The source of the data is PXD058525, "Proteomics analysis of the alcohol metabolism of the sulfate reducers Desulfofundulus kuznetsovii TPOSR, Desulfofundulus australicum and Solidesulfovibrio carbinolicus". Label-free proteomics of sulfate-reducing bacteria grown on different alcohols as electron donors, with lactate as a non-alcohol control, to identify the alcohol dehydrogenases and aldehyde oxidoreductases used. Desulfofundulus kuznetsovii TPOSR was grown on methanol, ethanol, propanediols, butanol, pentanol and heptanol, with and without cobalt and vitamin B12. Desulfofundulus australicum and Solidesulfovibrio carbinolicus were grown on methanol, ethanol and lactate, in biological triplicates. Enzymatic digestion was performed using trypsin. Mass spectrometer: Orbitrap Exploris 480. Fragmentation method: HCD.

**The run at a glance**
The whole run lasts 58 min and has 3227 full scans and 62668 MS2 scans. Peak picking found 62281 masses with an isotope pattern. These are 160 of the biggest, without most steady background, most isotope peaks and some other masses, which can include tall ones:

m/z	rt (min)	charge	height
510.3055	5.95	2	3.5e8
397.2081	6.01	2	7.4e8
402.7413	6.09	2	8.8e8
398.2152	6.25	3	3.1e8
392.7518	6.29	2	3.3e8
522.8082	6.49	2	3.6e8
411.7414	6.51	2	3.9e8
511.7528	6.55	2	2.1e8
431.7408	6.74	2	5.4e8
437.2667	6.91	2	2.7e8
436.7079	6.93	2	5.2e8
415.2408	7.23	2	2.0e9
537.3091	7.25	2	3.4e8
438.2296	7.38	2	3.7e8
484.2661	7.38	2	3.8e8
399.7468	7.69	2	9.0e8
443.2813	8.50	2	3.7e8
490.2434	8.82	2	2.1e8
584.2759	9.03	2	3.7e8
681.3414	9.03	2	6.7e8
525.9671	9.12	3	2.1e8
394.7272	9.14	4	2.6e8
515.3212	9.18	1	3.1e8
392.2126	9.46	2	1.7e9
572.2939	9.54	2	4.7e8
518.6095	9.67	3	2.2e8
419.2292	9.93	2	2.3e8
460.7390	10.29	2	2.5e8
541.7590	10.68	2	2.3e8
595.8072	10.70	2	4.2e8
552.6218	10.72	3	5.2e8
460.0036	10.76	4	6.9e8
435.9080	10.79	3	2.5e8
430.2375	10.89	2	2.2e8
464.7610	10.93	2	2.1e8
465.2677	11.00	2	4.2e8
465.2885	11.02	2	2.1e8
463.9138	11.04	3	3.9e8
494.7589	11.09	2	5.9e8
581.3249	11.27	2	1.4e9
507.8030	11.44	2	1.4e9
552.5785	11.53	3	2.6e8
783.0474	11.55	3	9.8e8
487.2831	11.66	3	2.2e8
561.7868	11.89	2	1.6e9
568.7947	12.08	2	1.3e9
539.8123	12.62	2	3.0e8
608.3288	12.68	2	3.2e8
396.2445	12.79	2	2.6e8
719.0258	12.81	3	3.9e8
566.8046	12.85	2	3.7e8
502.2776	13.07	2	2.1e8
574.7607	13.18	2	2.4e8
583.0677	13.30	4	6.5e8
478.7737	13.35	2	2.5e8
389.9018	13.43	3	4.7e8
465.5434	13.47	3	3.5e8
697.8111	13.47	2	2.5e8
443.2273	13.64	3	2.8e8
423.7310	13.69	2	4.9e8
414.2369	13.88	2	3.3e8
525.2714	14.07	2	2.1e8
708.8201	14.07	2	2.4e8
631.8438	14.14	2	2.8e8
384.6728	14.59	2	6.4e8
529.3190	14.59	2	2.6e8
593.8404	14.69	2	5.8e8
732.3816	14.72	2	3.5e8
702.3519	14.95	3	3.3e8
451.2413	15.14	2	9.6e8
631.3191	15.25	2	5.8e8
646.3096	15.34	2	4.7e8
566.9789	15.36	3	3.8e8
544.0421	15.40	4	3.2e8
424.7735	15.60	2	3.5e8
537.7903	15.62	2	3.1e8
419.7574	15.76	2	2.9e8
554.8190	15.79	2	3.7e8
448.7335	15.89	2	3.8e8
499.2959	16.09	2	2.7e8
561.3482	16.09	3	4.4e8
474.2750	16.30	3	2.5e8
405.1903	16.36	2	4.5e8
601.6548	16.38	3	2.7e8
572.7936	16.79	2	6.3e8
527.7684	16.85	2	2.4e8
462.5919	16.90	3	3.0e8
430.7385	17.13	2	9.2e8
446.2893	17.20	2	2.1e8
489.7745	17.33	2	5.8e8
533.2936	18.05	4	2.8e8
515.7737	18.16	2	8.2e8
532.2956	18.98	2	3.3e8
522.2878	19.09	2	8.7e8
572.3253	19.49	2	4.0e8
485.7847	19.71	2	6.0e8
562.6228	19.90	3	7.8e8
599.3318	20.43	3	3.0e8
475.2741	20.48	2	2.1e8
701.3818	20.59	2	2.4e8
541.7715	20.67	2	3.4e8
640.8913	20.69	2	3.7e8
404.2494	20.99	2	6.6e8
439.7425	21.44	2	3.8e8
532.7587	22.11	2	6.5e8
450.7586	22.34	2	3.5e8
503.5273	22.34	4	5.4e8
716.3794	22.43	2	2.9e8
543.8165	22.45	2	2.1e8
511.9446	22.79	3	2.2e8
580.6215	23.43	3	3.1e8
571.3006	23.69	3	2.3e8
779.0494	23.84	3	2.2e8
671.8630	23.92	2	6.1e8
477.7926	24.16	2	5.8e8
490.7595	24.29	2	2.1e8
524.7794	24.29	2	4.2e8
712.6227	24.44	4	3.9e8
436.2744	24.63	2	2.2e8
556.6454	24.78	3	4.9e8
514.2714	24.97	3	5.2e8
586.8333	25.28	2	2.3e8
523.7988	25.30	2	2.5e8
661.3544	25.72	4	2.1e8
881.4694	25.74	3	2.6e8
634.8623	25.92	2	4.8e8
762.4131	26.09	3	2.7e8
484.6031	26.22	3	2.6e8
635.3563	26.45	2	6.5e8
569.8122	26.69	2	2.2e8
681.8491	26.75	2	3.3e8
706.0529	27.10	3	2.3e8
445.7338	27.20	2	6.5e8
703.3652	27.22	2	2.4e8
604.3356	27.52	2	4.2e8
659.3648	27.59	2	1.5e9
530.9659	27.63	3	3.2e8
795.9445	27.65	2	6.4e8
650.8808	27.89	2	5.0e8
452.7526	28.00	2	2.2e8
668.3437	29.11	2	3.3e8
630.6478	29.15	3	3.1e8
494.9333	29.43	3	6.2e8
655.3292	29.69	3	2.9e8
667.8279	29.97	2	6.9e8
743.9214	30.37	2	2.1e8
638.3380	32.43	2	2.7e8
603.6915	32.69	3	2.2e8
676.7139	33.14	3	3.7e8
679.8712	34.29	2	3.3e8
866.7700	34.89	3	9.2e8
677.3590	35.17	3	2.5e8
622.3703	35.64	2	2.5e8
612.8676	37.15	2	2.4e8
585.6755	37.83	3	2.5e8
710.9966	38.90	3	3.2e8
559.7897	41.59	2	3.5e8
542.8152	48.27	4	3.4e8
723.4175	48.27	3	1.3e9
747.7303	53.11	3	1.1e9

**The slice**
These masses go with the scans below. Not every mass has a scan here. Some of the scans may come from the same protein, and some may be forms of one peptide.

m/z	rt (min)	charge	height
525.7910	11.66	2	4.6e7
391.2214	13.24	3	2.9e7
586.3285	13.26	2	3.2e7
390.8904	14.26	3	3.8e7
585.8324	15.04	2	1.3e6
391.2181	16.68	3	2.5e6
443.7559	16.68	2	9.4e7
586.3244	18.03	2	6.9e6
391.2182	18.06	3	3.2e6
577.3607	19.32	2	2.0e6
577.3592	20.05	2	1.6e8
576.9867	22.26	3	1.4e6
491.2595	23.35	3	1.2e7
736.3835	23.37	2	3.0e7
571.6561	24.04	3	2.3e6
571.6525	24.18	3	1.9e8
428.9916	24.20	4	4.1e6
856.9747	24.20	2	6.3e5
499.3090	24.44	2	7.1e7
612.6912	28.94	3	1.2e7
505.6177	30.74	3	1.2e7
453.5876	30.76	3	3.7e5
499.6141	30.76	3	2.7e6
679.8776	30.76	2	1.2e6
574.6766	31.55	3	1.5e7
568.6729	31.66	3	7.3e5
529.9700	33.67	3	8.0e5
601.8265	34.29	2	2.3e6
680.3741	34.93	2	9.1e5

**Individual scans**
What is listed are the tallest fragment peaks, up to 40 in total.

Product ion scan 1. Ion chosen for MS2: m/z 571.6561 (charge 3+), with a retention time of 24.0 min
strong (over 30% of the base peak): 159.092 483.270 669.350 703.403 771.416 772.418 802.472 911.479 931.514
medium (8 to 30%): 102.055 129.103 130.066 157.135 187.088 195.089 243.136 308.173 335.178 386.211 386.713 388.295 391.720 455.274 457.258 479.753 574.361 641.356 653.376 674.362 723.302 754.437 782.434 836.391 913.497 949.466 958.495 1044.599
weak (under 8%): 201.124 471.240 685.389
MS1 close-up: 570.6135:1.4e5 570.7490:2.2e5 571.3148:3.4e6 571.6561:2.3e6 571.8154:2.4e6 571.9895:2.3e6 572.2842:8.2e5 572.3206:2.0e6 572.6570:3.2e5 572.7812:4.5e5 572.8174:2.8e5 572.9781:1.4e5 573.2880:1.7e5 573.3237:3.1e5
Matched peaks: 159.092 imm W; 669.350 b6; 483.270 b5; 931.514 y8; 703.403 y6; 802.472 y7; 911.479 b8; 574.361 y5; 782.434 b7; 641.356 a6; 129.103 y1-18; 913.497 y8-18; 102.055 imm E; 1044.599 y9; 335.178 b6(2+); 455.274 a5; 754.437 a7; 243.136 int. LE; 391.720 b7(2+); 457.258 y8-18(2+); 388.295 y3; 685.389 y6-18
Candidate sequences: {"RGTPAWLEVEGEKLK": 0.90}
From: Small ribosomal subunit protein uS4 (rpsD, A0A4P6HSP9, Solidesulfovibrio carbinolicus)

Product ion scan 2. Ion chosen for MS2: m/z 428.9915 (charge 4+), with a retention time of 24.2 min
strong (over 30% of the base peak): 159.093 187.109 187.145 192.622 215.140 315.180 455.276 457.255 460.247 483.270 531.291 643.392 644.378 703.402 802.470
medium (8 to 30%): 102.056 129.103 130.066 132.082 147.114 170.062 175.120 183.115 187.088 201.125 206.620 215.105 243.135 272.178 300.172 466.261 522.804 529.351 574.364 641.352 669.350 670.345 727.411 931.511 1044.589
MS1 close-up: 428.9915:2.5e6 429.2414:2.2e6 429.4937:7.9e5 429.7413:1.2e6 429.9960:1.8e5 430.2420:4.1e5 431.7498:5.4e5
The same neutral mass as scan 1, at another charge and at about the same time. The peaks in common include scan 1's b5, b6, y5, y6, y7 and y8.
Matched peaks: 483.270 b5; 159.093 imm W; 315.180 b3; 455.276 a5; 703.402 y6; 457.255 y8-18(2+); 215.140 int. LE-28; 802.470 y7; 243.135 int. LE; 574.364 y5; 931.511 y8; 669.350 b6; 129.103 y1-18; 272.178 int. WL-28; 522.804 y9(2+); 466.261 y8(2+); 102.056 imm E; 641.352 a6; 206.620 b4(2+); 147.114 y1; 300.172 int. WL
Candidate sequences: {"RGTPAWLEVEGEKLK": 0.99}
From: Small ribosomal subunit protein uS4 (rpsD, A0A4P6HSP9, Solidesulfovibrio carbinolicus)

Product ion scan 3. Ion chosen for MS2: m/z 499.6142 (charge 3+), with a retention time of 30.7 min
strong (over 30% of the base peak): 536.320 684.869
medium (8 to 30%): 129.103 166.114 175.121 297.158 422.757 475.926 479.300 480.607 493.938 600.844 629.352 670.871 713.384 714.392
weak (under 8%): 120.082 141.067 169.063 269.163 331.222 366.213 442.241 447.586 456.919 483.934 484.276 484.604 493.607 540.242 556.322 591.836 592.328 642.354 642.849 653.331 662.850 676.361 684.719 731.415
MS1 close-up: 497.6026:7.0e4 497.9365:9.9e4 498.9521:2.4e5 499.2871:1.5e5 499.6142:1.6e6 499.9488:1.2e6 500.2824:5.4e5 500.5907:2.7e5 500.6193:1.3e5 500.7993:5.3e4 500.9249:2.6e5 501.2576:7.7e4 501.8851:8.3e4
Matched peaks: 536.320 y9(2+); 629.352 y11(2+); 600.844 y10(2+); 493.938 p-17(3+); 129.103 a2; 714.392 y6-17; 422.757 y7(2+); 175.121 y1; 166.114 y2(2+); 479.300 y8(2+); 480.607 y13(3+); 670.871 y12(2+); 297.158 b4; 653.331 b7; 331.222 y2; 366.213 y6(2+); 269.163 a4; 447.586 y12(3+); 731.415 y6; 592.328 y10-17(2+); 591.836 y10-18(2+); 141.067 int. T[Dehydrated]G; 493.607 p-18(3+); 540.242 b6; 556.322 y4-17
Candidate sequences: {"GVT[Dehydrated]GENLLSALERR": 0.90}
From: Small ribosomal subunit protein uS4 (rpsD, A0A4P6HSP9, Solidesulfovibrio carbinolicus)

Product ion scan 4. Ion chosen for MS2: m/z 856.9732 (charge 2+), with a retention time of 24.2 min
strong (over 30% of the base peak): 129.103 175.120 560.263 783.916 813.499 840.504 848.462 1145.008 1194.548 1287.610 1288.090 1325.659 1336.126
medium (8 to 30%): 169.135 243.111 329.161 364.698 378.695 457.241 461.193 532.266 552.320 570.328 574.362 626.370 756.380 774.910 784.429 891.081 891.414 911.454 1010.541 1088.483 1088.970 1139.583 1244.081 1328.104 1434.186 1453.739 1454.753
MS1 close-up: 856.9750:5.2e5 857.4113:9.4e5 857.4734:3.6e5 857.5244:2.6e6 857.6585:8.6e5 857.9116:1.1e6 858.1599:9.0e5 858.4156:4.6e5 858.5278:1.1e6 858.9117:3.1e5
Matched peaks: 129.103 y1-18; 1325.659 b12; 783.916 b14(2+); 848.462 p-17(2+); 1139.583 b10; 774.910 b14-18(2+); 1454.753 b13+i; 1453.739 b13; 1010.541 b9
Candidate sequences: {"RGTPAWLEVEGEKLK": 0.90}
From: Small ribosomal subunit protein uS4 (rpsD, A0A4P6HSP9, Solidesulfovibrio carbinolicus)

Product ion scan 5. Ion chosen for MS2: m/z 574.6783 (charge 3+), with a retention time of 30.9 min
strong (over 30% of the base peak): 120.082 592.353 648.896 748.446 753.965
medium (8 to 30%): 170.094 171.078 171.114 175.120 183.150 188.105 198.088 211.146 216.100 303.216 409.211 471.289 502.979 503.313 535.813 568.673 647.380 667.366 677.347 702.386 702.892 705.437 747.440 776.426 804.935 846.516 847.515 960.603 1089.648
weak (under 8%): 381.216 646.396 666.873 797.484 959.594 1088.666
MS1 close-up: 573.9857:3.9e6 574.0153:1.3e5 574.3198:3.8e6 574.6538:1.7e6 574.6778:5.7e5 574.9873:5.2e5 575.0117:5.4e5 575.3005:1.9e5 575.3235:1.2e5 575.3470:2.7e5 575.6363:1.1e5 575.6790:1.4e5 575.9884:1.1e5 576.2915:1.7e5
Matched peaks: 753.965 y13(2+); 648.896 y11(2+); 592.353 y10(2+); 568.673 p-18(3+); 535.813 y9(2+); 198.088 b2-18; 705.437 y12(2+); 183.150 int. PI-28; 175.120 y1; 471.289 y8(2+); 503.313 y13(3+)+i; 502.979 y13(3+); 409.211 b4-17; 211.146 int. PI; 188.105 a2; 216.100 b2; 797.484 y14(2+)
Candidate sequences: {"QSPIILEAQQVIARR": 0.99}
From: Small ribosomal subunit protein uS4 (rpsD, A0A4P6HSP9, Solidesulfovibrio carbinolicus)
Looks chimeric with: LGFADEQIVTTLEKR (3+, m/z 573.98): 171.114 b2; 303.216 y2; 646.396 y5; 747.440 y6; 846.516 y7; 959.594 y8

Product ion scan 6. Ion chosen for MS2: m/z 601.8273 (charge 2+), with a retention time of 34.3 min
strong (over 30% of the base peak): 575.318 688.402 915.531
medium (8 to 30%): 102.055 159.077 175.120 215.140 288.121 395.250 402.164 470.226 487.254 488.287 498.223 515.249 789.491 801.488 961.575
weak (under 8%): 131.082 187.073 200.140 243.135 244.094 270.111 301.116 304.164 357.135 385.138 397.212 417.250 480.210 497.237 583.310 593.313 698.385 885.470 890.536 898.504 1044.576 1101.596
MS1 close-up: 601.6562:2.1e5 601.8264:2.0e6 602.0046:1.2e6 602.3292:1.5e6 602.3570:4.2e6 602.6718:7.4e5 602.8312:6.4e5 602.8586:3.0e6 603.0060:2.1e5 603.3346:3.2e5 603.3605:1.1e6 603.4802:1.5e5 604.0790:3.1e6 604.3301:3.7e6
Matched peaks: 688.402 y6; 575.318 y5; 915.531 y8; 801.488 y7; 159.077 b2; 488.287 y4; 515.249 b5; 215.140 int. LE-28; 288.121 b3; 402.164 b4; 175.120 y1; 498.223 b5-17; 102.055 imm E; 487.254 a5; 385.138 b4-17; 244.094 int. EN; 417.250 y3; 301.116 int. GEN; 1044.576 y9; 187.073 int. GE; 1101.596 y10; 131.082 a2; 243.135 int. LE; 593.313 p-17(2+); 304.164 y2; 497.237 b5-18; 270.111 b3-18; 898.504 y8-17
Candidate sequences: {"TGENLLSALER": 0.99}
From: Small ribosomal subunit protein uS4 (rpsD, A0A4P6HSP9, Solidesulfovibrio carbinolicus)

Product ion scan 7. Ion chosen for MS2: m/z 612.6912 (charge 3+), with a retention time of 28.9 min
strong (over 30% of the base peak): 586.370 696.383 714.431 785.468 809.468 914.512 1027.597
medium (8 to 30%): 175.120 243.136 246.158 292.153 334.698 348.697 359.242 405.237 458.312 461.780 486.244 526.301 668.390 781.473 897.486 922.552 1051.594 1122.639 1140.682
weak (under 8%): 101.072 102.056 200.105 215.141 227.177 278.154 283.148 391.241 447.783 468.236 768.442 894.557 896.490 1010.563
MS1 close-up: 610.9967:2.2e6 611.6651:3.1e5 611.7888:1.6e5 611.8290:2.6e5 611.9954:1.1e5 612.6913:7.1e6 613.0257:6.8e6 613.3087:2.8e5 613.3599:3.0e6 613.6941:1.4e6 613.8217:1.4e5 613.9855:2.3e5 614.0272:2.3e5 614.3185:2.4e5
Matched peaks: 696.383 b6; 809.468 b7; 785.468 y7; 914.512 y8; 714.431 y6; 586.370 y5; 1027.597 y9; 458.312 y4; 922.552 b8; 405.237 b7(2+); 246.158 y2; 359.242 y3; 781.473 a7; 292.153 b5(2+); 486.244 b4; 668.390 a6; 175.120 y1; 461.780 b8(2+); 1051.594 b9; 243.136 int. LE; 1140.682 y10; 897.486 y8-17; 348.697 b6(2+); 1122.639 b10; 526.301 b9(2+); 215.141 int. LE-28; 102.056 imm E; 768.442 y7-17; 283.148 b5-18(2+); 200.105 int. AQ; 101.072 imm Q; 468.236 b4-18; 894.557 a8; 1010.563 y9-17; 227.177 int. II
Candidate sequences: {"NRQSPIILEAQQVIAR": 0.99}
From: Small ribosomal subunit protein uS4 (rpsD, A0A4P6HSP9, Solidesulfovibrio carbinolicus)

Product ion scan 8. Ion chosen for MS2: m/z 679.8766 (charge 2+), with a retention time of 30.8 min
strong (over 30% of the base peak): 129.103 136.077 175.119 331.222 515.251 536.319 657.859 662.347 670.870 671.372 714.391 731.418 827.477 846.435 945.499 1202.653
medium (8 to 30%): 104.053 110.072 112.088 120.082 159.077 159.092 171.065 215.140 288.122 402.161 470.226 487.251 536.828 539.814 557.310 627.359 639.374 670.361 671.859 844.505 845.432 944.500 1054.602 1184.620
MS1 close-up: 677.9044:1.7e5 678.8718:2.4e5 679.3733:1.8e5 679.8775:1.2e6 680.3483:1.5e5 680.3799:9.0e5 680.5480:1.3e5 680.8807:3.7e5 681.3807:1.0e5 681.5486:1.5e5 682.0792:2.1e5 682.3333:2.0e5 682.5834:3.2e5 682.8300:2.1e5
Compared with scan 6, this peptide measures about 156.10 Da heavier. Recurring here: scan 6's b2, b3, b4, b5 and y1. Moved by the same mass: scan 6's y5 to 731.418 (y6 here), y6 to 844.505 (y7 here).
Matched peaks: 671.372 p-17(2+); 536.319 y9(2+); 714.391 y6-17; 175.119 y1; 670.870 p-18(2+); 827.477 y7-17; 331.222 y2; 731.418 y6; 515.251 b5; 627.359 y5-17; 402.161 b4; 159.077 b2; 844.505 y7; 1184.620 b11; 1054.602 y9-17; 288.122 b3; 487.251 a5; 112.088 imm R-17
Candidate sequences: {"TGENLLSALERR": 0.99}
From: Small ribosomal subunit protein uS4 (rpsD, A0A4P6HSP9, Solidesulfovibrio carbinolicus)

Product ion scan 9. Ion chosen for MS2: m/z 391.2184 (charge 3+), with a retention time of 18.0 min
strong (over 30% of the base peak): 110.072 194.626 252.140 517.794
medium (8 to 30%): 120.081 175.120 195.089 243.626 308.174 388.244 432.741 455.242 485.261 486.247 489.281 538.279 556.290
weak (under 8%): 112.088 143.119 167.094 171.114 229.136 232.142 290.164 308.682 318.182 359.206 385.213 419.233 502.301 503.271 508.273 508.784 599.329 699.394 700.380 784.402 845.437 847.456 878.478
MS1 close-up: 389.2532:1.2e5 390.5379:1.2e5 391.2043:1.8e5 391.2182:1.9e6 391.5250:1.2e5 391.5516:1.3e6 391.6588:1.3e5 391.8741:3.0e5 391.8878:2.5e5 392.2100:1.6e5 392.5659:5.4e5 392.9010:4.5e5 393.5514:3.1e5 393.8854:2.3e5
Matched peaks: 110.072 imm H; 194.626 y3(2+); 517.794 y9(2+); 252.140 y4(2+); 485.261 y4-18; 195.089 b2; 175.120 y1; 120.081 imm F; 432.741 y7(2+); 486.247 y4-17; 538.279 b5-18; 489.281 y8(2+); 308.174 b3; 388.244 y3; 556.290 b5; 243.626 y4-17(2+); 455.242 b4; 503.271 y4; 599.329 y5-17; 143.119 int. GL-28; 784.402 b7; 167.094 a2; 290.164 b3-18; 700.380 y6-17; 308.682 y5(2+); 699.394 y6-18; 385.213 p-18(3+); 112.088 imm R-17; 508.784 y9-18(2+); 318.182 int. GLF; 359.206 y6(2+); 419.233 int. GLFT; 171.114 int. GL
Candidate sequences: {"HGLFTLN[Deamidated]GRR": 0.99}
From: Small ribosomal subunit protein uS4 (rpsD, A0A4P6HSP9, Solidesulfovibrio carbinolicus)

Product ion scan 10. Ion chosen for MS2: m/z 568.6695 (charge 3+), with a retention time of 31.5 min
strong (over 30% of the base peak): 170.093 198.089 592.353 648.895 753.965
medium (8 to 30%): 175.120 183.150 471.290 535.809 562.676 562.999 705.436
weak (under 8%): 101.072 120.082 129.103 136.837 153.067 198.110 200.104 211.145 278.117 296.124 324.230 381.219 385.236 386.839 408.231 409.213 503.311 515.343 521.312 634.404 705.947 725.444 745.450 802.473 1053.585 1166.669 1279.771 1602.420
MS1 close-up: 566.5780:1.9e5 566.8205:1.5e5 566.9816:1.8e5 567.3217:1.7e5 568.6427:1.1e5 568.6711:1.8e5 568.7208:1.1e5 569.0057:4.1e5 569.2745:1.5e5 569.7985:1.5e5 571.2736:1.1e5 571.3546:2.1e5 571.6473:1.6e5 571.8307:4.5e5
Relative to scan 5, the neutral mass is about 18.03 Da lighter. Shared peaks include that scan's y1, y8(2+), y9(2+), y10(2+), y11(2+), y12(2+) and y13(2+).
Matched peaks: 753.965 y13(2+); 198.089 b2; 648.895 y11(2+); 592.353 y10(2+); 170.093 a2; 705.436 y12(2+); 183.150 int. PI-28; 535.809 y9(2+); 562.999 p-17(3+); 471.290 y8(2+); 562.676 p-18(3+); 175.120 y1; 211.145 int. PI; 745.450 y13-17(2+); 324.230 int. PII; 278.117 b3-17; 725.444 y6-17; 1279.771 y11-17; 1166.669 y10-17; 1053.585 y9-17; 515.343 y4; 408.231 b4; 385.236 y3-17; 634.404 b6; 521.312 b5; 101.072 a1; 200.104 int. AQ
Candidate sequences: {"QS[Dehydrated]PIILEAQQVIARR": 0.85}
From: Small ribosomal subunit protein uS4 (rpsD, A0A4P6HSP9, Solidesulfovibrio carbinolicus)

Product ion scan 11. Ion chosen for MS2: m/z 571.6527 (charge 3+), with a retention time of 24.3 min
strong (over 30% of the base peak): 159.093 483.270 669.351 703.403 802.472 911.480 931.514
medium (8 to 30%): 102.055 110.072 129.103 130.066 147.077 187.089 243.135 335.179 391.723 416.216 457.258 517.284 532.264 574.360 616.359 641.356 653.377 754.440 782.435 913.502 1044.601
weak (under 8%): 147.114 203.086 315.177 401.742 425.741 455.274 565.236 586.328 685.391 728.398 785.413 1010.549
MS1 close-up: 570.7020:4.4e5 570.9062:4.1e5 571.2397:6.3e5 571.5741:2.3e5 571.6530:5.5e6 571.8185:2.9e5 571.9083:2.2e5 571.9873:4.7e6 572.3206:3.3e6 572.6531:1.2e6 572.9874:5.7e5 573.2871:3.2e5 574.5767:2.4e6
The same neutral mass as scan 2, in a different charge state and at about the same time. The peaks in common include that scan's b3, b5, b6, y1, y5, y6, y7 and y8.
Matched peaks: 669.351 b6; 483.270 b5; 931.514 y8; 159.093 imm W; 802.472 y7; 703.403 y6; 911.480 b8; 574.360 y5; 782.435 b7; 129.103 y1-18; 335.179 b6(2+); 102.055 imm E; 641.356 a6; 913.502 y8-18; 1044.601 y9; 754.440 a7; 457.258 y8-18(2+); 243.135 int. LE; 391.723 b7(2+); 401.742 y7(2+); 685.391 y6-18; 455.274 a5; 147.114 y1; 315.177 b3; 1010.549 b9
Candidate sequences: {"RGTPAWLEVEGEKLK": 0.99}
From: Small ribosomal subunit protein uS4 (rpsD, A0A4P6HSP9, Solidesulfovibrio carbinolicus)

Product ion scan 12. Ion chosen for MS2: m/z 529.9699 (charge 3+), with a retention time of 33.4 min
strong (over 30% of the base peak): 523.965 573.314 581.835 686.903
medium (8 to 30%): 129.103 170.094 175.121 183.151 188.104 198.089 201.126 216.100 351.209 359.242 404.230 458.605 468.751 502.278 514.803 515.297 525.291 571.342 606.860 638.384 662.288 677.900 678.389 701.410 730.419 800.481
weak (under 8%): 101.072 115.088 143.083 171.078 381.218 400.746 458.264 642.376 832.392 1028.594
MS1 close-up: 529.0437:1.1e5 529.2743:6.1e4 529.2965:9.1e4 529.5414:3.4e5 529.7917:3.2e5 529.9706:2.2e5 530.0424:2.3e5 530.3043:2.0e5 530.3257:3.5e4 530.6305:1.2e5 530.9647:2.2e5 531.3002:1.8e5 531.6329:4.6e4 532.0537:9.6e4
Against scan 5, the neutral mass is about 134.13 Da lighter. Recurring here: that scan's b2 and y1. Shifted by that mass, divided by the ion's charge: scan 5's y9(2+) to 468.751 (y8(2+) here), y10(2+) to 525.291 (y9(2+) here), y11(2+) to 581.835 (y10(2+) here), y12(2+) to 638.384 (y11(2+) here), y13(2+) to 686.903 (y12(2+) here).
Matched peaks: 686.903 y12(2+); 581.835 y10(2+); 523.965 p-18(3+); 573.314 y10-17(2+); 525.291 y9(2+); 638.384 y11(2+); 198.089 b2-18; 730.419 y13(2+); 468.751 y8(2+); 175.121 y1; 678.389 y12-17(2+); 359.242 y3; 216.100 b2; 188.104 a2; 677.900 y12-18(2+); 101.072 a1
Candidate sequences: {"QSPIILEAQQVIAR + a sodium ion in place of a proton (+21.982 Da) (site open)": 0.90}
From: Small ribosomal subunit protein uS4 (rpsD, A0A4P6HSP9, Solidesulfovibrio carbinolicus)

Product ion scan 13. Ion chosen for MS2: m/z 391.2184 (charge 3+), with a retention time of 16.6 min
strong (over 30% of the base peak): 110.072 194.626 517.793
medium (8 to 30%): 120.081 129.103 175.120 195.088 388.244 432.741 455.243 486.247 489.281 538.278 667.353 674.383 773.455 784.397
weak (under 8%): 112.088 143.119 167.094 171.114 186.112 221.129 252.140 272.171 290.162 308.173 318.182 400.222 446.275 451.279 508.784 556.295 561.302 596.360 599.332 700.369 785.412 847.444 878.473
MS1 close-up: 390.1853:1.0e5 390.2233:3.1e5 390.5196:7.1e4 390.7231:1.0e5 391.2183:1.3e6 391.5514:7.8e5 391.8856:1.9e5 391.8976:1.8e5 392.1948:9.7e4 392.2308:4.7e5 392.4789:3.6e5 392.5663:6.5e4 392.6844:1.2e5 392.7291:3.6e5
The same precursor as scan 9. Shared peaks include that scan's b7, y1, y3, y3(2+), y4(2+), y7(2+), y8(2+) and y9(2+).
Matched peaks: 110.072 imm H; 517.793 y9(2+); 194.626 y3(2+); 120.081 imm F; 195.088 b2; 432.741 y7(2+); 489.281 y8(2+); 175.120 y1; 486.247 y4-17; 455.243 b4; 388.244 y3; 784.397 b7; 538.278 b5-18; 308.173 b3; 143.119 int. GL-28; 290.162 b3-18; 318.182 int. GLF; 508.784 y9-18(2+); 167.094 a2; 599.332 y5-17; 171.114 int. GL; 112.088 imm R-17; 186.112 y3-17(2+); 252.140 y4(2+); 556.295 b5; 847.444 y7-17
Candidate sequences: {"HGLFTLN[Deamidated]GRR": 0.99}
From: Small ribosomal subunit protein uS4 (rpsD, A0A4P6HSP9, Solidesulfovibrio carbinolicus)

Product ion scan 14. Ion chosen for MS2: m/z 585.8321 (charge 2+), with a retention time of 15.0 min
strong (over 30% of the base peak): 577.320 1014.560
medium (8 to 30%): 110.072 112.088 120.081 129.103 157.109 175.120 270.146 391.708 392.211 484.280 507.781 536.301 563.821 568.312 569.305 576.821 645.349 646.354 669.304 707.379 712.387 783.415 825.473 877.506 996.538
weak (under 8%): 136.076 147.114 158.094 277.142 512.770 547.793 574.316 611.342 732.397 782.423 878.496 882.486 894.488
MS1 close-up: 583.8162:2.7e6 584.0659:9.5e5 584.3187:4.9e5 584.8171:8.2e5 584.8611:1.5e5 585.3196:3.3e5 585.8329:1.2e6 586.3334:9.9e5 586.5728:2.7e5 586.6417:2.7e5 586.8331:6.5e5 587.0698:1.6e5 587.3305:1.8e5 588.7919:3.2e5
Matched peaks: 577.320 p-17(2+); 1014.560 y9; 157.109 y1-18; 175.120 y1; 877.506 y8; 110.072 imm H; 507.781 y9(2+); 576.821 p-18(2+); 112.088 imm R-17; 120.081 imm F; 825.473 b7; 996.538 b9; 712.387 b6; 707.379 y6; 158.094 y1-17; 277.142 b2-17; 611.342 b5
Candidate sequences: {"RHGLFTLNGR": 0.99}
From: Small ribosomal subunit protein uS4 (rpsD, A0A4P6HSP9, Solidesulfovibrio carbinolicus)

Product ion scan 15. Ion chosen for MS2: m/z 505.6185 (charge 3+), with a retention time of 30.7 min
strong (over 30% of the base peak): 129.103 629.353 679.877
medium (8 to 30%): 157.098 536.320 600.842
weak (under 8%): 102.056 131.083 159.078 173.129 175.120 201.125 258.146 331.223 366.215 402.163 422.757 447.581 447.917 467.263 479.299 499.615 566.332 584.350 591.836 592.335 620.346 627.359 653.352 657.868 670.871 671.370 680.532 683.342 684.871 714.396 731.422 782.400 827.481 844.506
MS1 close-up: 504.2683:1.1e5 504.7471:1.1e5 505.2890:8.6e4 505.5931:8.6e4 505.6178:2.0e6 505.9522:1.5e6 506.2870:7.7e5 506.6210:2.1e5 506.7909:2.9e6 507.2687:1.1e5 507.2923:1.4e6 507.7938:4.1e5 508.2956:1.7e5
Compared with scan 3, this peptide measures about 18.01 Da heavier. The peaks in common include that scan's y2, y6, y6(2+), y7(2+), y8(2+), y9(2+), y10(2+) and y11(2+). Moved by the same mass, divided by the ion's charge: scan 3's y12(2+) to 679.877.
Matched peaks: 679.877 y12(2+); 129.103 a2; 629.353 y11(2+); 536.320 y9(2+); 157.098 b2; 600.842 y10(2+); 499.615 p-18(3+); 671.370 y12-17(2+); 714.396 y6-17; 422.757 y7(2+); 670.871 b13(2+); 173.129 int. VT-28; 175.120 y1; 331.223 y2; 159.078 int. TG; 827.481 y7-17; 479.299 y8(2+); 731.422 y6; 366.215 y6(2+); 102.056 imm E; 201.125 int. VT; 844.506 y7; 620.346 y11-18(2+); 592.335 y10-17(2+); 131.083 int. TG-28; 258.146 b3; 627.359 y5-17; 402.163 int. TGEN; 591.836 y10-18(2+)
Candidate sequences: {"GVTGENLLSALERR": 0.99}
From: Small ribosomal subunit protein uS4 (rpsD, A0A4P6HSP9, Solidesulfovibrio carbinolicus)

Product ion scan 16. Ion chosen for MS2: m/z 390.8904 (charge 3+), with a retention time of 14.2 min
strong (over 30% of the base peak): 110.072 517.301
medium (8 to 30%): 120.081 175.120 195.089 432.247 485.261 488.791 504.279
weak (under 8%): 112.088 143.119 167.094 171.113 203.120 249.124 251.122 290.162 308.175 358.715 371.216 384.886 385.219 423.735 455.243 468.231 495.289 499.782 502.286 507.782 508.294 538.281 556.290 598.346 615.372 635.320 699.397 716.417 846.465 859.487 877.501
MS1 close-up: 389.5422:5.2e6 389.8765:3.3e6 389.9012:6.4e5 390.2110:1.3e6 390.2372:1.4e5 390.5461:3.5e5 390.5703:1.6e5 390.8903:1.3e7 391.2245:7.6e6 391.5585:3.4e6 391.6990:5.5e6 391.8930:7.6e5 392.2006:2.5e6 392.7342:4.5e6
Compared with scan 9, this peptide measures about 0.98 Da lighter. Recurring here: that scan's b2, b3, b4, b5 and y1. Moved by the same mass, divided by the ion's charge: that scan's y4 to 502.286, y6(2+) to 358.715, y7(2+) to 432.247, y8(2+) to 488.791, y9(2+) to 517.301.
Matched peaks: 517.301 y9(2+); 110.072 imm H; 488.791 y8(2+); 120.081 imm F; 195.089 b2; 432.247 y7(2+); 485.261 y4-17; 175.120 y1; 699.397 y6-17; 598.346 y5-17; 143.119 int. GL-28; 502.286 y4; 538.281 b5-18; 112.088 imm R-17; 556.290 b5; 455.243 b4; 846.465 y7-17; 508.294 y9-18(2+); 384.886 p-18(3+); 308.175 b3; 167.094 a2; 358.715 y6(2+); 290.162 b3-18; 423.735 y7-17(2+); 615.372 y5; 371.216 y3-17; 171.113 int. GL; 249.124 int. FT; 716.417 y6
Candidate sequences: {"HGLFTLNGRR": 0.99}
From: Small ribosomal subunit protein uS4 (rpsD, A0A4P6HSP9, Solidesulfovibrio carbinolicus)

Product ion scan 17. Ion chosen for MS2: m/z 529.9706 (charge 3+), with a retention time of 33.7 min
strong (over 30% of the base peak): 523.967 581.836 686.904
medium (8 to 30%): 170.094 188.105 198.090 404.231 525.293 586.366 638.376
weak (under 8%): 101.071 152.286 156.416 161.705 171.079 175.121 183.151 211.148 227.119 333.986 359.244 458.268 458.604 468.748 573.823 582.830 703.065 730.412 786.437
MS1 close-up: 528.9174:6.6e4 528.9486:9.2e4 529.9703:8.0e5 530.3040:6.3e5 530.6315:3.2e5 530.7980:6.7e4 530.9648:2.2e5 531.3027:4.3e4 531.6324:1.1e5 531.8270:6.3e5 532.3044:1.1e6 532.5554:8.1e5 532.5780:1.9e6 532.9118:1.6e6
Same precursor as scan 12 and at about the same time. Recurring here: scan 12's y1, y3, y8(2+), y9(2+), y10(2+), y11(2+), y12(2+) and y13(2+).
Matched peaks: 686.904 y12(2+); 581.836 y10(2+); 523.967 p-18(3+); 638.376 y11(2+); 525.293 y9(2+); 198.090 b2-18; 188.105 a2; 586.366 y5; 730.412 y13(2+); 359.244 y3; 175.121 y1; 468.748 y8(2+); 101.071 a1; 458.604 y12(3+)+i; 458.268 y12(3+)
Candidate sequences: {"QSPIILEAQQVIAR with a sodium ion in place of a proton (+21.982 Da); the site is not settled": 0.90}
From: Small ribosomal subunit protein uS4 (rpsD, A0A4P6HSP9, Solidesulfovibrio carbinolicus)

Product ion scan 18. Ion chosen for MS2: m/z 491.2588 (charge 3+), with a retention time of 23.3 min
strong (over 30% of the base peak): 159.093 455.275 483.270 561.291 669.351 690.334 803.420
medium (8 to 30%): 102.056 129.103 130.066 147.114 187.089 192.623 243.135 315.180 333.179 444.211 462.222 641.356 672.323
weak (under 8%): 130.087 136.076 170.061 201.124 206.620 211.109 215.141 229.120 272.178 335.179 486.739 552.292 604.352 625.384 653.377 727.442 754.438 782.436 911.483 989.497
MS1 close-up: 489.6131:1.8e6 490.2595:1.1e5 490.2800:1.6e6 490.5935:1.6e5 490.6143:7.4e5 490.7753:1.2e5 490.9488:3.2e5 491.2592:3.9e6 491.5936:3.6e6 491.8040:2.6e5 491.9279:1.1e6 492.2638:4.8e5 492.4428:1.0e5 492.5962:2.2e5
Against scan 11, this peptide measures about 241.18 Da lighter. Shared peaks include that scan's b3, b5, b6, b6(2+), b7, b8 and y1. Shifted by that mass: that scan's y5 to 333.179 (y3 here), y6 to 462.222 (y4 here), y7 to 561.291 (y5 here), y8 to 690.334 (y6 here), y9 to 803.420 (y7 here).
Matched peaks: 483.270 b5; 669.351 b6; 159.093 imm W; 690.334 y6; 803.420 y7; 561.291 y5; 455.275 a5; 641.356 a6; 333.179 y3; 462.222 y4; 315.180 b3; 672.323 y6-18; 129.103 y1-18; 444.211 y4-18; 147.114 y1; 243.135 int. LE; 102.056 imm E; 335.179 b6(2+); 911.483 b8; 782.436 b7; 754.438 a7; 989.497 y8; 215.141 int. LE-28; 486.739 y8-17(2+); 229.120 int. EV; 211.109 int. EV-18; 201.124 int. EV-28; 206.620 b4(2+); 130.087 y1-17
Candidate sequences: {"RGTPAWLEVEGEK": 0.99}
From: Small ribosomal subunit protein uS4 (rpsD, A0A4P6HSP9, Solidesulfovibrio carbinolicus)

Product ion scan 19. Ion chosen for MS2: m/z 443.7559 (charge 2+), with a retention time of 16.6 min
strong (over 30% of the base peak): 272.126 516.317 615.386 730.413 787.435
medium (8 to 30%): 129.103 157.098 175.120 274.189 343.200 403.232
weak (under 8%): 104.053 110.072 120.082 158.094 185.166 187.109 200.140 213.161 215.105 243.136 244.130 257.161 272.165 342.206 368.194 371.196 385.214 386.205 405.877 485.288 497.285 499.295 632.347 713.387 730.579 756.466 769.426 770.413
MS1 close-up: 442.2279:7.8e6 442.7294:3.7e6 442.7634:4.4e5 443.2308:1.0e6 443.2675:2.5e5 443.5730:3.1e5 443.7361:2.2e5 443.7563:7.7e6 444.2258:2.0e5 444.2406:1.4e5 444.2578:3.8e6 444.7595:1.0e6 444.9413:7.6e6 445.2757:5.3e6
Matched peaks: 787.435 y7; 516.317 y4; 730.413 y6; 272.126 b3; 615.386 y5; 274.189 y2; 403.232 y3; 157.098 b2; 129.103 a2; 343.200 a4; 175.120 y1; 187.109 int. DV-28; 371.196 b4; 769.426 y7-18; 770.413 y7-17; 158.094 y1-17; 257.161 y2-17; 386.205 y3-17; 499.295 y4-17; 213.161 int. VI; 243.136 int. IE; 185.166 int. VI-28; 244.130 a3; 713.387 y6-17; 342.206 int. VIE; 215.105 int. DV
Candidate sequences: {"VGDVIEVR": 0.99}
From: Small ribosomal subunit protein uS4 (rpsD, A0A4P6HSP9, Solidesulfovibrio carbinolicus)

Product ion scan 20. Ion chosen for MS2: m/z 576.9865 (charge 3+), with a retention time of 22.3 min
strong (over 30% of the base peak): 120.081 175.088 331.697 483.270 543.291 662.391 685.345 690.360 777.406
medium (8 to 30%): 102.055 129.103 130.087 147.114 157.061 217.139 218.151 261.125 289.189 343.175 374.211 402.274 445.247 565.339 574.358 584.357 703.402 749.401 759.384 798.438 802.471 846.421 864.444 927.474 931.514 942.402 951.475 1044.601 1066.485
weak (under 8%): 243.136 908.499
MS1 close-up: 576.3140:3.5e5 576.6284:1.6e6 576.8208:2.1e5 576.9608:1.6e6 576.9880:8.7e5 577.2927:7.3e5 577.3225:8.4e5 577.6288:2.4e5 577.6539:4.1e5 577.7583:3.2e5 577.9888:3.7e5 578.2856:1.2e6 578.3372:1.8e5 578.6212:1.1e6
Compared with scan 1, this peptide measures about 15.99 Da heavier. Recurring here: scan 1's b5, y5, y6, y7, y8 and y9. Moved by the same mass, divided by the ion's charge: that scan's b6 to 685.345, b6(2+) to 343.175, b8 to 927.474.
Matched peaks: 685.345 b6; 483.270 b5; 802.471 y7; 129.103 y1-18; 703.402 y6; 931.514 y8; 343.175 b6(2+); 927.474 b8; 574.358 y5; 147.114 y1; 102.055 imm E; 1044.601 y9; 130.087 y1-17; 749.401 y13-18(2+)
Candidate sequences: {"RGTPAW[Oxidation]LEVEGEKLK": 0.90}
From: Small ribosomal subunit protein uS4 (rpsD, A0A4P6HSP9, Solidesulfovibrio carbinolicus)

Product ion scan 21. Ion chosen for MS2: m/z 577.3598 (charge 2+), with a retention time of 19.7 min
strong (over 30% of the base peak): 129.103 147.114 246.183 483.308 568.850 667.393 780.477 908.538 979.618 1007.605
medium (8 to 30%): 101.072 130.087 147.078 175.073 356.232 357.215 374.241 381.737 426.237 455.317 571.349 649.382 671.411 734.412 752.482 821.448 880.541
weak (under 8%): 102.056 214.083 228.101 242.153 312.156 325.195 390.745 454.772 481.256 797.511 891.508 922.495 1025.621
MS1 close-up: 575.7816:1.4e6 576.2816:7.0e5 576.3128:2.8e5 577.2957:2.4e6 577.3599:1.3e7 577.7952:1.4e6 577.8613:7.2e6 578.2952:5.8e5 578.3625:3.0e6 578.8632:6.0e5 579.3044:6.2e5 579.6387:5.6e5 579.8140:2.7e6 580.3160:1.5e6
Matched peaks: 908.538 b8; 780.477 b7; 147.114 y1; 667.393 b6; 1007.605 b9; 483.308 b4; 129.103 y1-18; 246.183 y2; 568.850 p-17(2+); 101.072 imm Q; 130.087 y1-17; 752.482 a7; 880.541 a8; 649.382 b6-18; 671.411 y6; 426.237 int. PSLQ; 381.737 b7-18(2+); 357.215 y3-17; 374.241 y3; 356.232 y3-18; 325.195 b6-18(2+); 891.508 b8-17; 390.745 b7(2+); 242.153 int. LQ; 454.772 b8(2+)
Candidate sequences: {"RVNIPSLQVK": 0.99}
From: Small ribosomal subunit protein uS4 (rpsD, A0A4P6HSP9, Solidesulfovibrio carbinolicus)
Looks chimeric with: SSGTSYPDVLK (2+, m/z 577.29): 175.073 b2; 571.349 y5; 734.412 y6; 821.448 y7; 922.495 y8

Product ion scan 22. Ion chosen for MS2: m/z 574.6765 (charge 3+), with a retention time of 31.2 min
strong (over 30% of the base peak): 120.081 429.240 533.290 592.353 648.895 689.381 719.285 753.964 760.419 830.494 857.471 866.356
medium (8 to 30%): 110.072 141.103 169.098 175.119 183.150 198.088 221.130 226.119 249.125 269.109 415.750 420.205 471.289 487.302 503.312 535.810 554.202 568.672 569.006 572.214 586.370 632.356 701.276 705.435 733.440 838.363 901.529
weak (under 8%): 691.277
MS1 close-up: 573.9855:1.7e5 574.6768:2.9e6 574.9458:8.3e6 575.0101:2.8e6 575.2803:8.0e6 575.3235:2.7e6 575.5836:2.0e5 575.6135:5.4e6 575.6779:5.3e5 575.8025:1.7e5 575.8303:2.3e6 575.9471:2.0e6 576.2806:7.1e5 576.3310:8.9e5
The same precursor as scan 5 and at about the same time. Shared peaks include scan 5's y1, y8(2+), y9(2+), y10(2+), y11(2+), y12(2+) and y13(2+).
Matched peaks: 753.964 y13(2+); 648.895 y11(2+); 592.353 y10(2+); 569.006 p-18(3+)+i; 568.672 p-18(3+); 705.435 y12(2+); 535.810 y9(2+); 198.088 b2-18; 175.119 y1; 471.289 y8(2+)
Candidate sequences: {"QSPIILEAQQVIARR": 0.99}
From: Small ribosomal subunit protein uS4 (rpsD, A0A4P6HSP9, Solidesulfovibrio carbinolicus)
Looks chimeric with: HMESSFFPAGVIMNR (3+, m/z 574.95): 269.109 b2; 420.205 y3; 533.290 y4; 572.214 b5; 632.356 y5; 689.381 y6; 719.285 b6; 760.419 y7; 857.471 y8; 866.356 b7

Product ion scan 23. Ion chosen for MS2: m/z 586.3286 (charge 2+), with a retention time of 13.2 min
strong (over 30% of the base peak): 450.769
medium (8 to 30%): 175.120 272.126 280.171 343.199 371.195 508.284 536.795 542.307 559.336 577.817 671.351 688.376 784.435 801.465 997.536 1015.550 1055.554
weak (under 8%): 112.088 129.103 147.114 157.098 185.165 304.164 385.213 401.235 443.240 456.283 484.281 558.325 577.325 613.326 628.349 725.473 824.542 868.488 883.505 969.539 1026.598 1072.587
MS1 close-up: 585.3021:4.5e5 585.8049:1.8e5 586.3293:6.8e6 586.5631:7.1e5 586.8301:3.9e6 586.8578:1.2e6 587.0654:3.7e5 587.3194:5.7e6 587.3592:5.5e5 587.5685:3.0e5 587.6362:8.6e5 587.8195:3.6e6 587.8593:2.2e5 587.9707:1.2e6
Compared with scan 19, the neutral mass is about 285.15 Da heavier. Shared peaks include scan 19's b2, b3, b4 and y1. Shifted by that mass: that scan's y2 to 559.336 (y4 here), y3 to 688.376 (y5 here), y4 to 801.465 (y6 here), y6 to 1015.550 (y8 here), y7 to 1072.587 (y9 here).
Matched peaks: 450.769 y7(2+); 272.126 b3; 175.120 y1; 671.351 y5-17; 784.435 y6-17; 343.199 a4; 536.795 y9(2+); 997.536 b9; 1055.554 y9-17; 371.195 b4; 508.284 y8(2+); 559.336 y4; 801.465 y6; 688.376 y5; 1015.550 y8; 577.817 p-17(2+); 542.307 y4-17; 577.325 p-18(2+); 969.539 a9; 129.103 a2; 112.088 imm R-17; 868.488 b8; 401.235 y6(2+); 157.098 b2; 883.505 y7-17; 1072.587 y9; 385.213 int. GDVI; 443.240 y3-17; 613.326 b6; 484.281 b5; 456.283 a5; 304.164 y2
Candidate sequences: {"VGDVIEVRER": 0.99}
From: Small ribosomal subunit protein uS4 (rpsD, A0A4P6HSP9, Solidesulfovibrio carbinolicus)

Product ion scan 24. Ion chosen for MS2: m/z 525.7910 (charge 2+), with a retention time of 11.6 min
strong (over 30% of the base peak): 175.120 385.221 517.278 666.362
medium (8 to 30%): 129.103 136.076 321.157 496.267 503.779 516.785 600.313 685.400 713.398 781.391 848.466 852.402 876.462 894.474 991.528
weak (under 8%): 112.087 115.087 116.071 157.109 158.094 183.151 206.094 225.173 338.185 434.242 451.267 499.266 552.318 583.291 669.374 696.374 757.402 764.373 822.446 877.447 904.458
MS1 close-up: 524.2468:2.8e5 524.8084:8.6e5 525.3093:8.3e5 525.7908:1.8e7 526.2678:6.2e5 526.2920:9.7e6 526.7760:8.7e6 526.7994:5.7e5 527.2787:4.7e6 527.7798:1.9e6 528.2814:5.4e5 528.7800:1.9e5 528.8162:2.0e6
Matched peaks: 517.278 p-17(2+); 175.120 y1; 666.362 y5; 385.221 b3; 713.398 b6; 876.462 b7; 894.474 y7; 600.313 b5; 321.157 y2-17; 781.391 y6; 136.076 imm Y; 848.466 a7; 685.400 a6; 516.785 p-18(2+); 158.094 y1-17; 157.109 y1-18; 112.087 imm R-17; 877.447 y7-17; 696.374 b6-17; 499.266 b4; 583.291 b5-17; 338.185 y2; 451.267 y3; 552.318 y4; 434.242 y3-17
Candidate sequences: {"RLDNTIYR": 0.99}
From: Small ribosomal subunit protein uS4 (rpsD, A0A4P6HSP9, Solidesulfovibrio carbinolicus)

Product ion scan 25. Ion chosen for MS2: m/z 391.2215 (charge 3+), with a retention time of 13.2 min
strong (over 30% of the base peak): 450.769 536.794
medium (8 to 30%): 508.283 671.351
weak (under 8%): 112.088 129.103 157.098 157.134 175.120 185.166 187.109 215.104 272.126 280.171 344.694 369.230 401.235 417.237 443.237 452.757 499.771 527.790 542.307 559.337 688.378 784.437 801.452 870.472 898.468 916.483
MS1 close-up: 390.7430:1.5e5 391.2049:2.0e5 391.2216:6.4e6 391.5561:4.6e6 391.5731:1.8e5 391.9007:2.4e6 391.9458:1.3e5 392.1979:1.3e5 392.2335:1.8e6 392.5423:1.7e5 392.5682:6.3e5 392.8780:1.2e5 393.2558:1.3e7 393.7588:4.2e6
The same neutral mass as scan 23, in a different charge state and at about the same time. The peaks in common include that scan's b3, y1, y4, y5, y6(2+), y7(2+), y8(2+) and y9(2+).
Matched peaks: 536.794 y9(2+); 450.769 y7(2+); 508.283 y8(2+); 671.351 y5-17; 401.235 y6(2+); 129.103 a2; 272.126 b3; 280.171 y4(2+); 175.120 y1; 784.437 y6-17; 157.098 b2; 542.307 y4-17; 688.378 y5; 187.109 int. DV-28; 527.790 y9-18(2+); 559.337 y4; 499.771 y8-17(2+); 344.694 y5(2+); 112.088 imm R-17; 443.237 y3-17; 215.104 int. DV
Candidate sequences: {"VGDVIEVRER": 0.99}
From: Small ribosomal subunit protein uS4 (rpsD, A0A4P6HSP9, Solidesulfovibrio carbinolicus)

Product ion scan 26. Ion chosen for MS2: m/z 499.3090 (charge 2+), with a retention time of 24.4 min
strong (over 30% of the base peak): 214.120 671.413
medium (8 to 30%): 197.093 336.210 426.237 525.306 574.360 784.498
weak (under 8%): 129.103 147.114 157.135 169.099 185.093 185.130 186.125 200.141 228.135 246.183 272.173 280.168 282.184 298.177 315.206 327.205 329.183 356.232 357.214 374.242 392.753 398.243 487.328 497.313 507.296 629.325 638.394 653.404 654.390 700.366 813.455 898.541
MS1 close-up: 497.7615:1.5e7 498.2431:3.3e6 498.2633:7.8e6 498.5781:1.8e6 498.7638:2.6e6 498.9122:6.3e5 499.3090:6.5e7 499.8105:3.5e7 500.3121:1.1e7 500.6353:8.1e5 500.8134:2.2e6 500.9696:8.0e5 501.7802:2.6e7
Against scan 21, the neutral mass is about 156.10 Da lighter. Recurring here: that scan's y1, y2, y3 and y6. Moved by the same mass: that scan's b4 to 327.205 (b3 here).
Matched peaks: 671.413 y6; 214.120 b2; 784.498 y7; 426.237 int. PSLQ; 197.093 b2-17; 336.210 y6(2+); 525.306 int. PSLQV; 574.360 y5; 898.541 y8; 186.125 a2; 200.141 int. NI-28; 374.242 y3; 327.205 b3; 487.328 y4; 653.404 y6-18; 298.177 int. IPS; 356.232 y3-18; 357.214 y3-17; 280.168 int. IPS-18; 185.093 int. PS; 246.183 y2; 147.114 y1; 654.390 y6-17; 228.135 int. NI; 392.753 y7(2+); 329.183 int. SLQ; 129.103 y1-18
Candidate sequences: {"VNIPSLQVK": 0.99}
From: Small ribosomal subunit protein uS4 (rpsD, A0A4P6HSP9, Solidesulfovibrio carbinolicus)

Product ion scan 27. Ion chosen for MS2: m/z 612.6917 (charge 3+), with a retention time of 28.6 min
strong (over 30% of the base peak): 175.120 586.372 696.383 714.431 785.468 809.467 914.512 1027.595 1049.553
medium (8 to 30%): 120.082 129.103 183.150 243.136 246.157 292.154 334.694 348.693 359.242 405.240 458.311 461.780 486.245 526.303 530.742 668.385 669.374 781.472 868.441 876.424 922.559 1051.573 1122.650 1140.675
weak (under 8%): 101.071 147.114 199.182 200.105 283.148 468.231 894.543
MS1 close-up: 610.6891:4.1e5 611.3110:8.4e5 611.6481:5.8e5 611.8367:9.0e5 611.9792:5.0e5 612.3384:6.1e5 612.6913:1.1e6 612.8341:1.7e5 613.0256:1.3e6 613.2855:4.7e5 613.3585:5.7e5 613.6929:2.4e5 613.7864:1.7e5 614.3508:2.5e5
Same precursor as scan 7 and at about the same time. Shared peaks include that scan's y3, y4, y5, y6, y7, y8, y9 and y10.
Matched peaks: 696.383 b6; 809.467 b7; 785.468 y7; 914.512 y8; 714.431 y6; 175.120 y1; 586.372 y5; 1027.595 y9; 405.240 b7(2+); 458.311 y4; 486.245 b4; 461.780 b8(2+); 246.157 y2; 922.559 b8; 359.242 y3; 781.472 a7; 292.154 b5(2+); 243.136 int. LE; 668.385 a6; 526.303 b9(2+); 348.693 b6(2+); 1140.675 y10; 468.231 b4-18; 101.071 imm Q; 200.105 int. AQ; 283.148 b5-18(2+)
Candidate sequences: {"NRQSPIILEAQQVIAR": 0.99}
From: Small ribosomal subunit protein uS4 (rpsD, A0A4P6HSP9, Solidesulfovibrio carbinolicus)

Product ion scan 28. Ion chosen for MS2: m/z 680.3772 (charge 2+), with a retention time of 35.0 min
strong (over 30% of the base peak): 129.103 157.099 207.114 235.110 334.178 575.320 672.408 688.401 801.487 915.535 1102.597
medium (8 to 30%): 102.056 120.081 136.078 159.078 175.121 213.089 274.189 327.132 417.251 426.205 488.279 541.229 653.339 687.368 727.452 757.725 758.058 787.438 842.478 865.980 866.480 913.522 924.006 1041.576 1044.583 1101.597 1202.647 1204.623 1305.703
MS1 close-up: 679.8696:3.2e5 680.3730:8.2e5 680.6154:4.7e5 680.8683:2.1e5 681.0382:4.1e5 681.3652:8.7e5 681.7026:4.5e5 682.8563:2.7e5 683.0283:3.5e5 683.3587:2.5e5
Matched peaks: 688.401 y6; 129.103 a2; 575.320 y5; 915.535 y8; 1102.597 y10+i; 801.487 y7; 157.099 b2; 1101.597 y10; 541.229 b6-17; 1202.647 y11; 1044.583 y9; 175.121 y1; 488.279 y4; 426.205 b5-18; 653.339 b7-18; 417.251 y3; 159.078 int. TG; 102.056 imm E
Candidate sequences: {"GVTGENLLSALER at M+1": 0.99}
From: Small ribosomal subunit protein uS4 (rpsD, A0A4P6HSP9, Solidesulfovibrio carbinolicus)

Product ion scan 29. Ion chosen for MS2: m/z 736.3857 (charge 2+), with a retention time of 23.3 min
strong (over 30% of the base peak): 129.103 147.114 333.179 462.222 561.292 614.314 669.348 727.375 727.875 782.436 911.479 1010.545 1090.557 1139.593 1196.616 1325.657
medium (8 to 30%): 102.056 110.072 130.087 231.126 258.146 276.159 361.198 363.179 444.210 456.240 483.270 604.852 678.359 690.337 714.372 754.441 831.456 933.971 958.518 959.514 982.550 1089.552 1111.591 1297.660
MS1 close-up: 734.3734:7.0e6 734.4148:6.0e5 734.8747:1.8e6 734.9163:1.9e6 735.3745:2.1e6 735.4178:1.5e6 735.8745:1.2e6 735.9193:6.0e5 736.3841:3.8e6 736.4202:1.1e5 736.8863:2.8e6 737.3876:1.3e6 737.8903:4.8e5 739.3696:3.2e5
Same neutral mass as scan 18, in a different charge state and at about the same time. Recurring here: that scan's b6, b7, b8, y1, y3, y4, y5 and y6.
Matched peaks: 911.479 b8; 333.179 y3; 1139.593 b10; 129.103 y1-18; 727.875 p-17(2+); 147.114 y1; 1325.657 b12; 727.375 p-18(2+); 1010.545 b9; 669.348 b6; 462.222 y4; 561.292 y5; 782.436 b7; 1196.616 b11; 690.337 y6; 130.087 y1-17; 1111.591 a10; 456.240 b8(2+); 102.056 imm E; 1297.660 y12-18; 483.270 b5; 444.210 y4-18; 258.146 y2-18; 982.550 a9; 754.441 a7; 276.159 y2
Candidate sequences: {"RGTPAWLEVEGEK": 0.98}
From: Small ribosomal subunit protein uS4 (rpsD, A0A4P6HSP9, Solidesulfovibrio carbinolicus)

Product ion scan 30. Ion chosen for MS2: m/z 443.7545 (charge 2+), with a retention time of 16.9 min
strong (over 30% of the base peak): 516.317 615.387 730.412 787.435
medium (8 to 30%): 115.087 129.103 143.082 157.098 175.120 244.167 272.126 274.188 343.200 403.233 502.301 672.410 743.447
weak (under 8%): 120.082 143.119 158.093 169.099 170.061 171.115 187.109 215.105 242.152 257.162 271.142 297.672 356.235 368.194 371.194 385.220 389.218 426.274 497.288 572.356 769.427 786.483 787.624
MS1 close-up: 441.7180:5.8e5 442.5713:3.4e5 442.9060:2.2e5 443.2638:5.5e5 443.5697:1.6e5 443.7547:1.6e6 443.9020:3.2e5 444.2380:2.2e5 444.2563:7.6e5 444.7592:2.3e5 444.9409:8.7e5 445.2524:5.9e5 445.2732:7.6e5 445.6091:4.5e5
Same precursor as scan 19 and at about the same time. Recurring here: that scan's b4, y1, y2, y3, y4, y5, y6 and y7.
Matched peaks: 787.435 y7; 516.317 y4; 730.412 y6; 615.387 y5; 272.126 b3; 175.120 y1; 274.188 y2; 157.098 b2; 129.103 a2; 403.233 y3; 343.200 a4; 187.109 int. DV-28; 257.162 y2-17; 385.220 y3-18; 371.194 b4; 158.093 y1-17; 215.105 int. DV; 769.427 y7-18
Candidate sequences: {"VGDVIEVR": 0.99}
From: Small ribosomal subunit protein uS4 (rpsD, A0A4P6HSP9, Solidesulfovibrio carbinolicus)

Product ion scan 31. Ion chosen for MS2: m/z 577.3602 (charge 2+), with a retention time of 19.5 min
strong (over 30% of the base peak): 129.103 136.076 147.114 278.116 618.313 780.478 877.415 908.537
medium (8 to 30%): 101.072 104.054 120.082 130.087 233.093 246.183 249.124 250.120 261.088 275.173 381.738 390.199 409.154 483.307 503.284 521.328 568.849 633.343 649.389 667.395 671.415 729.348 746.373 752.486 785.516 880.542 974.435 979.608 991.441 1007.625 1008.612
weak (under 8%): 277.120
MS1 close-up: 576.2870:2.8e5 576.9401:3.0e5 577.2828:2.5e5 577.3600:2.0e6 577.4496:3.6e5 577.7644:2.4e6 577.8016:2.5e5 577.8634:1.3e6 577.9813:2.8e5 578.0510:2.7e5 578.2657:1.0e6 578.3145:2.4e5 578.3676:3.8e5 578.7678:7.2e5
Same precursor as scan 21 and at about the same time. Shared peaks include that scan's b4, b6, b7, b8, y1, y2 and y6.
Matched peaks: 908.537 b8; 147.114 y1; 780.478 b7; 129.103 y1-18; 246.183 y2; 667.395 b6; 101.072 imm Q; 483.307 b4; 979.608 y9-18; 130.087 y1-17; 568.849 p-17(2+); 752.486 a7; 880.542 a8; 381.738 b7-18(2+); 649.389 b6-18; 671.415 y6
Candidate sequences: {"RVNIPSLQVK": 0.99}
From: Small ribosomal subunit protein uS4 (rpsD, A0A4P6HSP9, Solidesulfovibrio carbinolicus)
Looks chimeric with: YNMQDLDGAK (2+, m/z 577.76): 275.173 y3; 278.116 b2; 390.199 y4; 409.154 b3; 503.284 y5; 618.313 y6; 746.373 y7; 877.415 y8

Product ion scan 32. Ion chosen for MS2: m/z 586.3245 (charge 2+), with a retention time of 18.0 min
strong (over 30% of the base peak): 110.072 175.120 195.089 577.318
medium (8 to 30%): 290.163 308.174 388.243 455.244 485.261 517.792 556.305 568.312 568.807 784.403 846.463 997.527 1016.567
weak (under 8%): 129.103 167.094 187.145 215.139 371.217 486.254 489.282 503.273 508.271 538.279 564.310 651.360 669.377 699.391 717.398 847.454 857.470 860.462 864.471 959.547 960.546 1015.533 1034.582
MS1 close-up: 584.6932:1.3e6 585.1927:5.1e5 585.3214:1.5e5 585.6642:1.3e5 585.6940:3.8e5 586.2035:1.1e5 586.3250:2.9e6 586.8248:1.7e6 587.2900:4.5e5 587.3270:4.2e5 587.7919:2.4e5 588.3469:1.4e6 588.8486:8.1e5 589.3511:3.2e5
The same neutral mass as scan 9, in a different charge state and at about the same time. Recurring here: scan 9's b3, b4, b7, y1, y3, y4, y8(2+) and y9(2+).
Matched peaks: 577.318 p-18(2+); 110.072 imm H; 175.120 y1; 195.089 b2; 388.243 y3; 784.403 b7; 485.261 y4-18; 308.174 b3; 1016.567 y9-18; 997.527 b9; 290.163 b3-18; 517.792 y9(2+); 846.463 y7-18; 455.244 b4; 669.377 b6; 503.273 y4; 699.391 y6-18; 489.282 y8(2+); 847.454 y7-17; 1034.582 y9; 864.471 y7; 187.145 int. TL-28; 959.547 y8-18; 717.398 y6; 538.279 b5-18; 215.139 int. TL; 651.360 b6-18; 167.094 a2; 371.217 y3-17
Candidate sequences: {"HGLFTLN[Deamidated]GRR": 0.99}
From: Small ribosomal subunit protein uS4 (rpsD, A0A4P6HSP9, Solidesulfovibrio carbinolicus)

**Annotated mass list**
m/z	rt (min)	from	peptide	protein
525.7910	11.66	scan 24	RLDNTIYR	rpsD
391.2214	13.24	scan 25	VGDVIEVRER	rpsD
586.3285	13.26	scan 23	VGDVIEVRER	rpsD
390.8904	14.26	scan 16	HGLFTLNGRR	rpsD
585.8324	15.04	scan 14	RHGLFTLNGR	rpsD
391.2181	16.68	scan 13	HGLFTLN[Deamidated]GRR	rpsD
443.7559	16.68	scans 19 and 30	VGDVIEVR	rpsD
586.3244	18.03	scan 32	HGLFTLN[Deamidated]GRR	rpsD
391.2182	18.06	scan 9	HGLFTLN[Deamidated]GRR	rpsD
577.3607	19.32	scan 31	RVNIPSLQVK	rpsD
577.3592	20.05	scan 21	RVNIPSLQVK	rpsD
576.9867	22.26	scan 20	RGTPAW[Oxidation]LEVEGEKLK	rpsD
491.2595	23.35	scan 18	RGTPAWLEVEGEK	rpsD
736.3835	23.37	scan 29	RGTPAWLEVEGEK	rpsD
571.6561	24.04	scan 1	RGTPAWLEVEGEKLK	rpsD
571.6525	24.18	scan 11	RGTPAWLEVEGEKLK	rpsD
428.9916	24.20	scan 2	RGTPAWLEVEGEKLK	rpsD
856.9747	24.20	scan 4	RGTPAWLEVEGEKLK	rpsD
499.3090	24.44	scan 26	VNIPSLQVK	rpsD
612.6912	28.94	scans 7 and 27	NRQSPIILEAQQVIAR	rpsD
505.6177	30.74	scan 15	GVTGENLLSALERR	rpsD
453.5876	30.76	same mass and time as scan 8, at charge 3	TGENLLSALERR	rpsD
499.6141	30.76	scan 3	GVT[Dehydrated]GENLLSALERR	rpsD
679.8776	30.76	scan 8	TGENLLSALERR	rpsD
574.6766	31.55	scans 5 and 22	QSPIILEAQQVIARR	rpsD
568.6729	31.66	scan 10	QS[Dehydrated]PIILEAQQVIARR	rpsD
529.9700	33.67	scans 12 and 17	QSPIILEAQQVIAR with a sodium ion in place of a proton (+21.982 Da) (unlocalised)	rpsD
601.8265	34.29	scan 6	TGENLLSALER	rpsD
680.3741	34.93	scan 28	GVTGENLLSALER at M+1	rpsD

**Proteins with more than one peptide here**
- Scans 1, 2, 3, 4, 5, 6, 7, 8, 9, 10, 11, 12, 13, 14, 15, 16, 17, 18, 19, 20, 21, 22, 23, 24, 25, 26, 27, 28, 29, 30, 31 and 32: 16 peptides of Small ribosomal subunit protein uS4 (rpsD, A0A4P6HSP9, Solidesulfovibrio carbinolicus). These scans cover residues 86-106 and 121-181 of its 208 residues.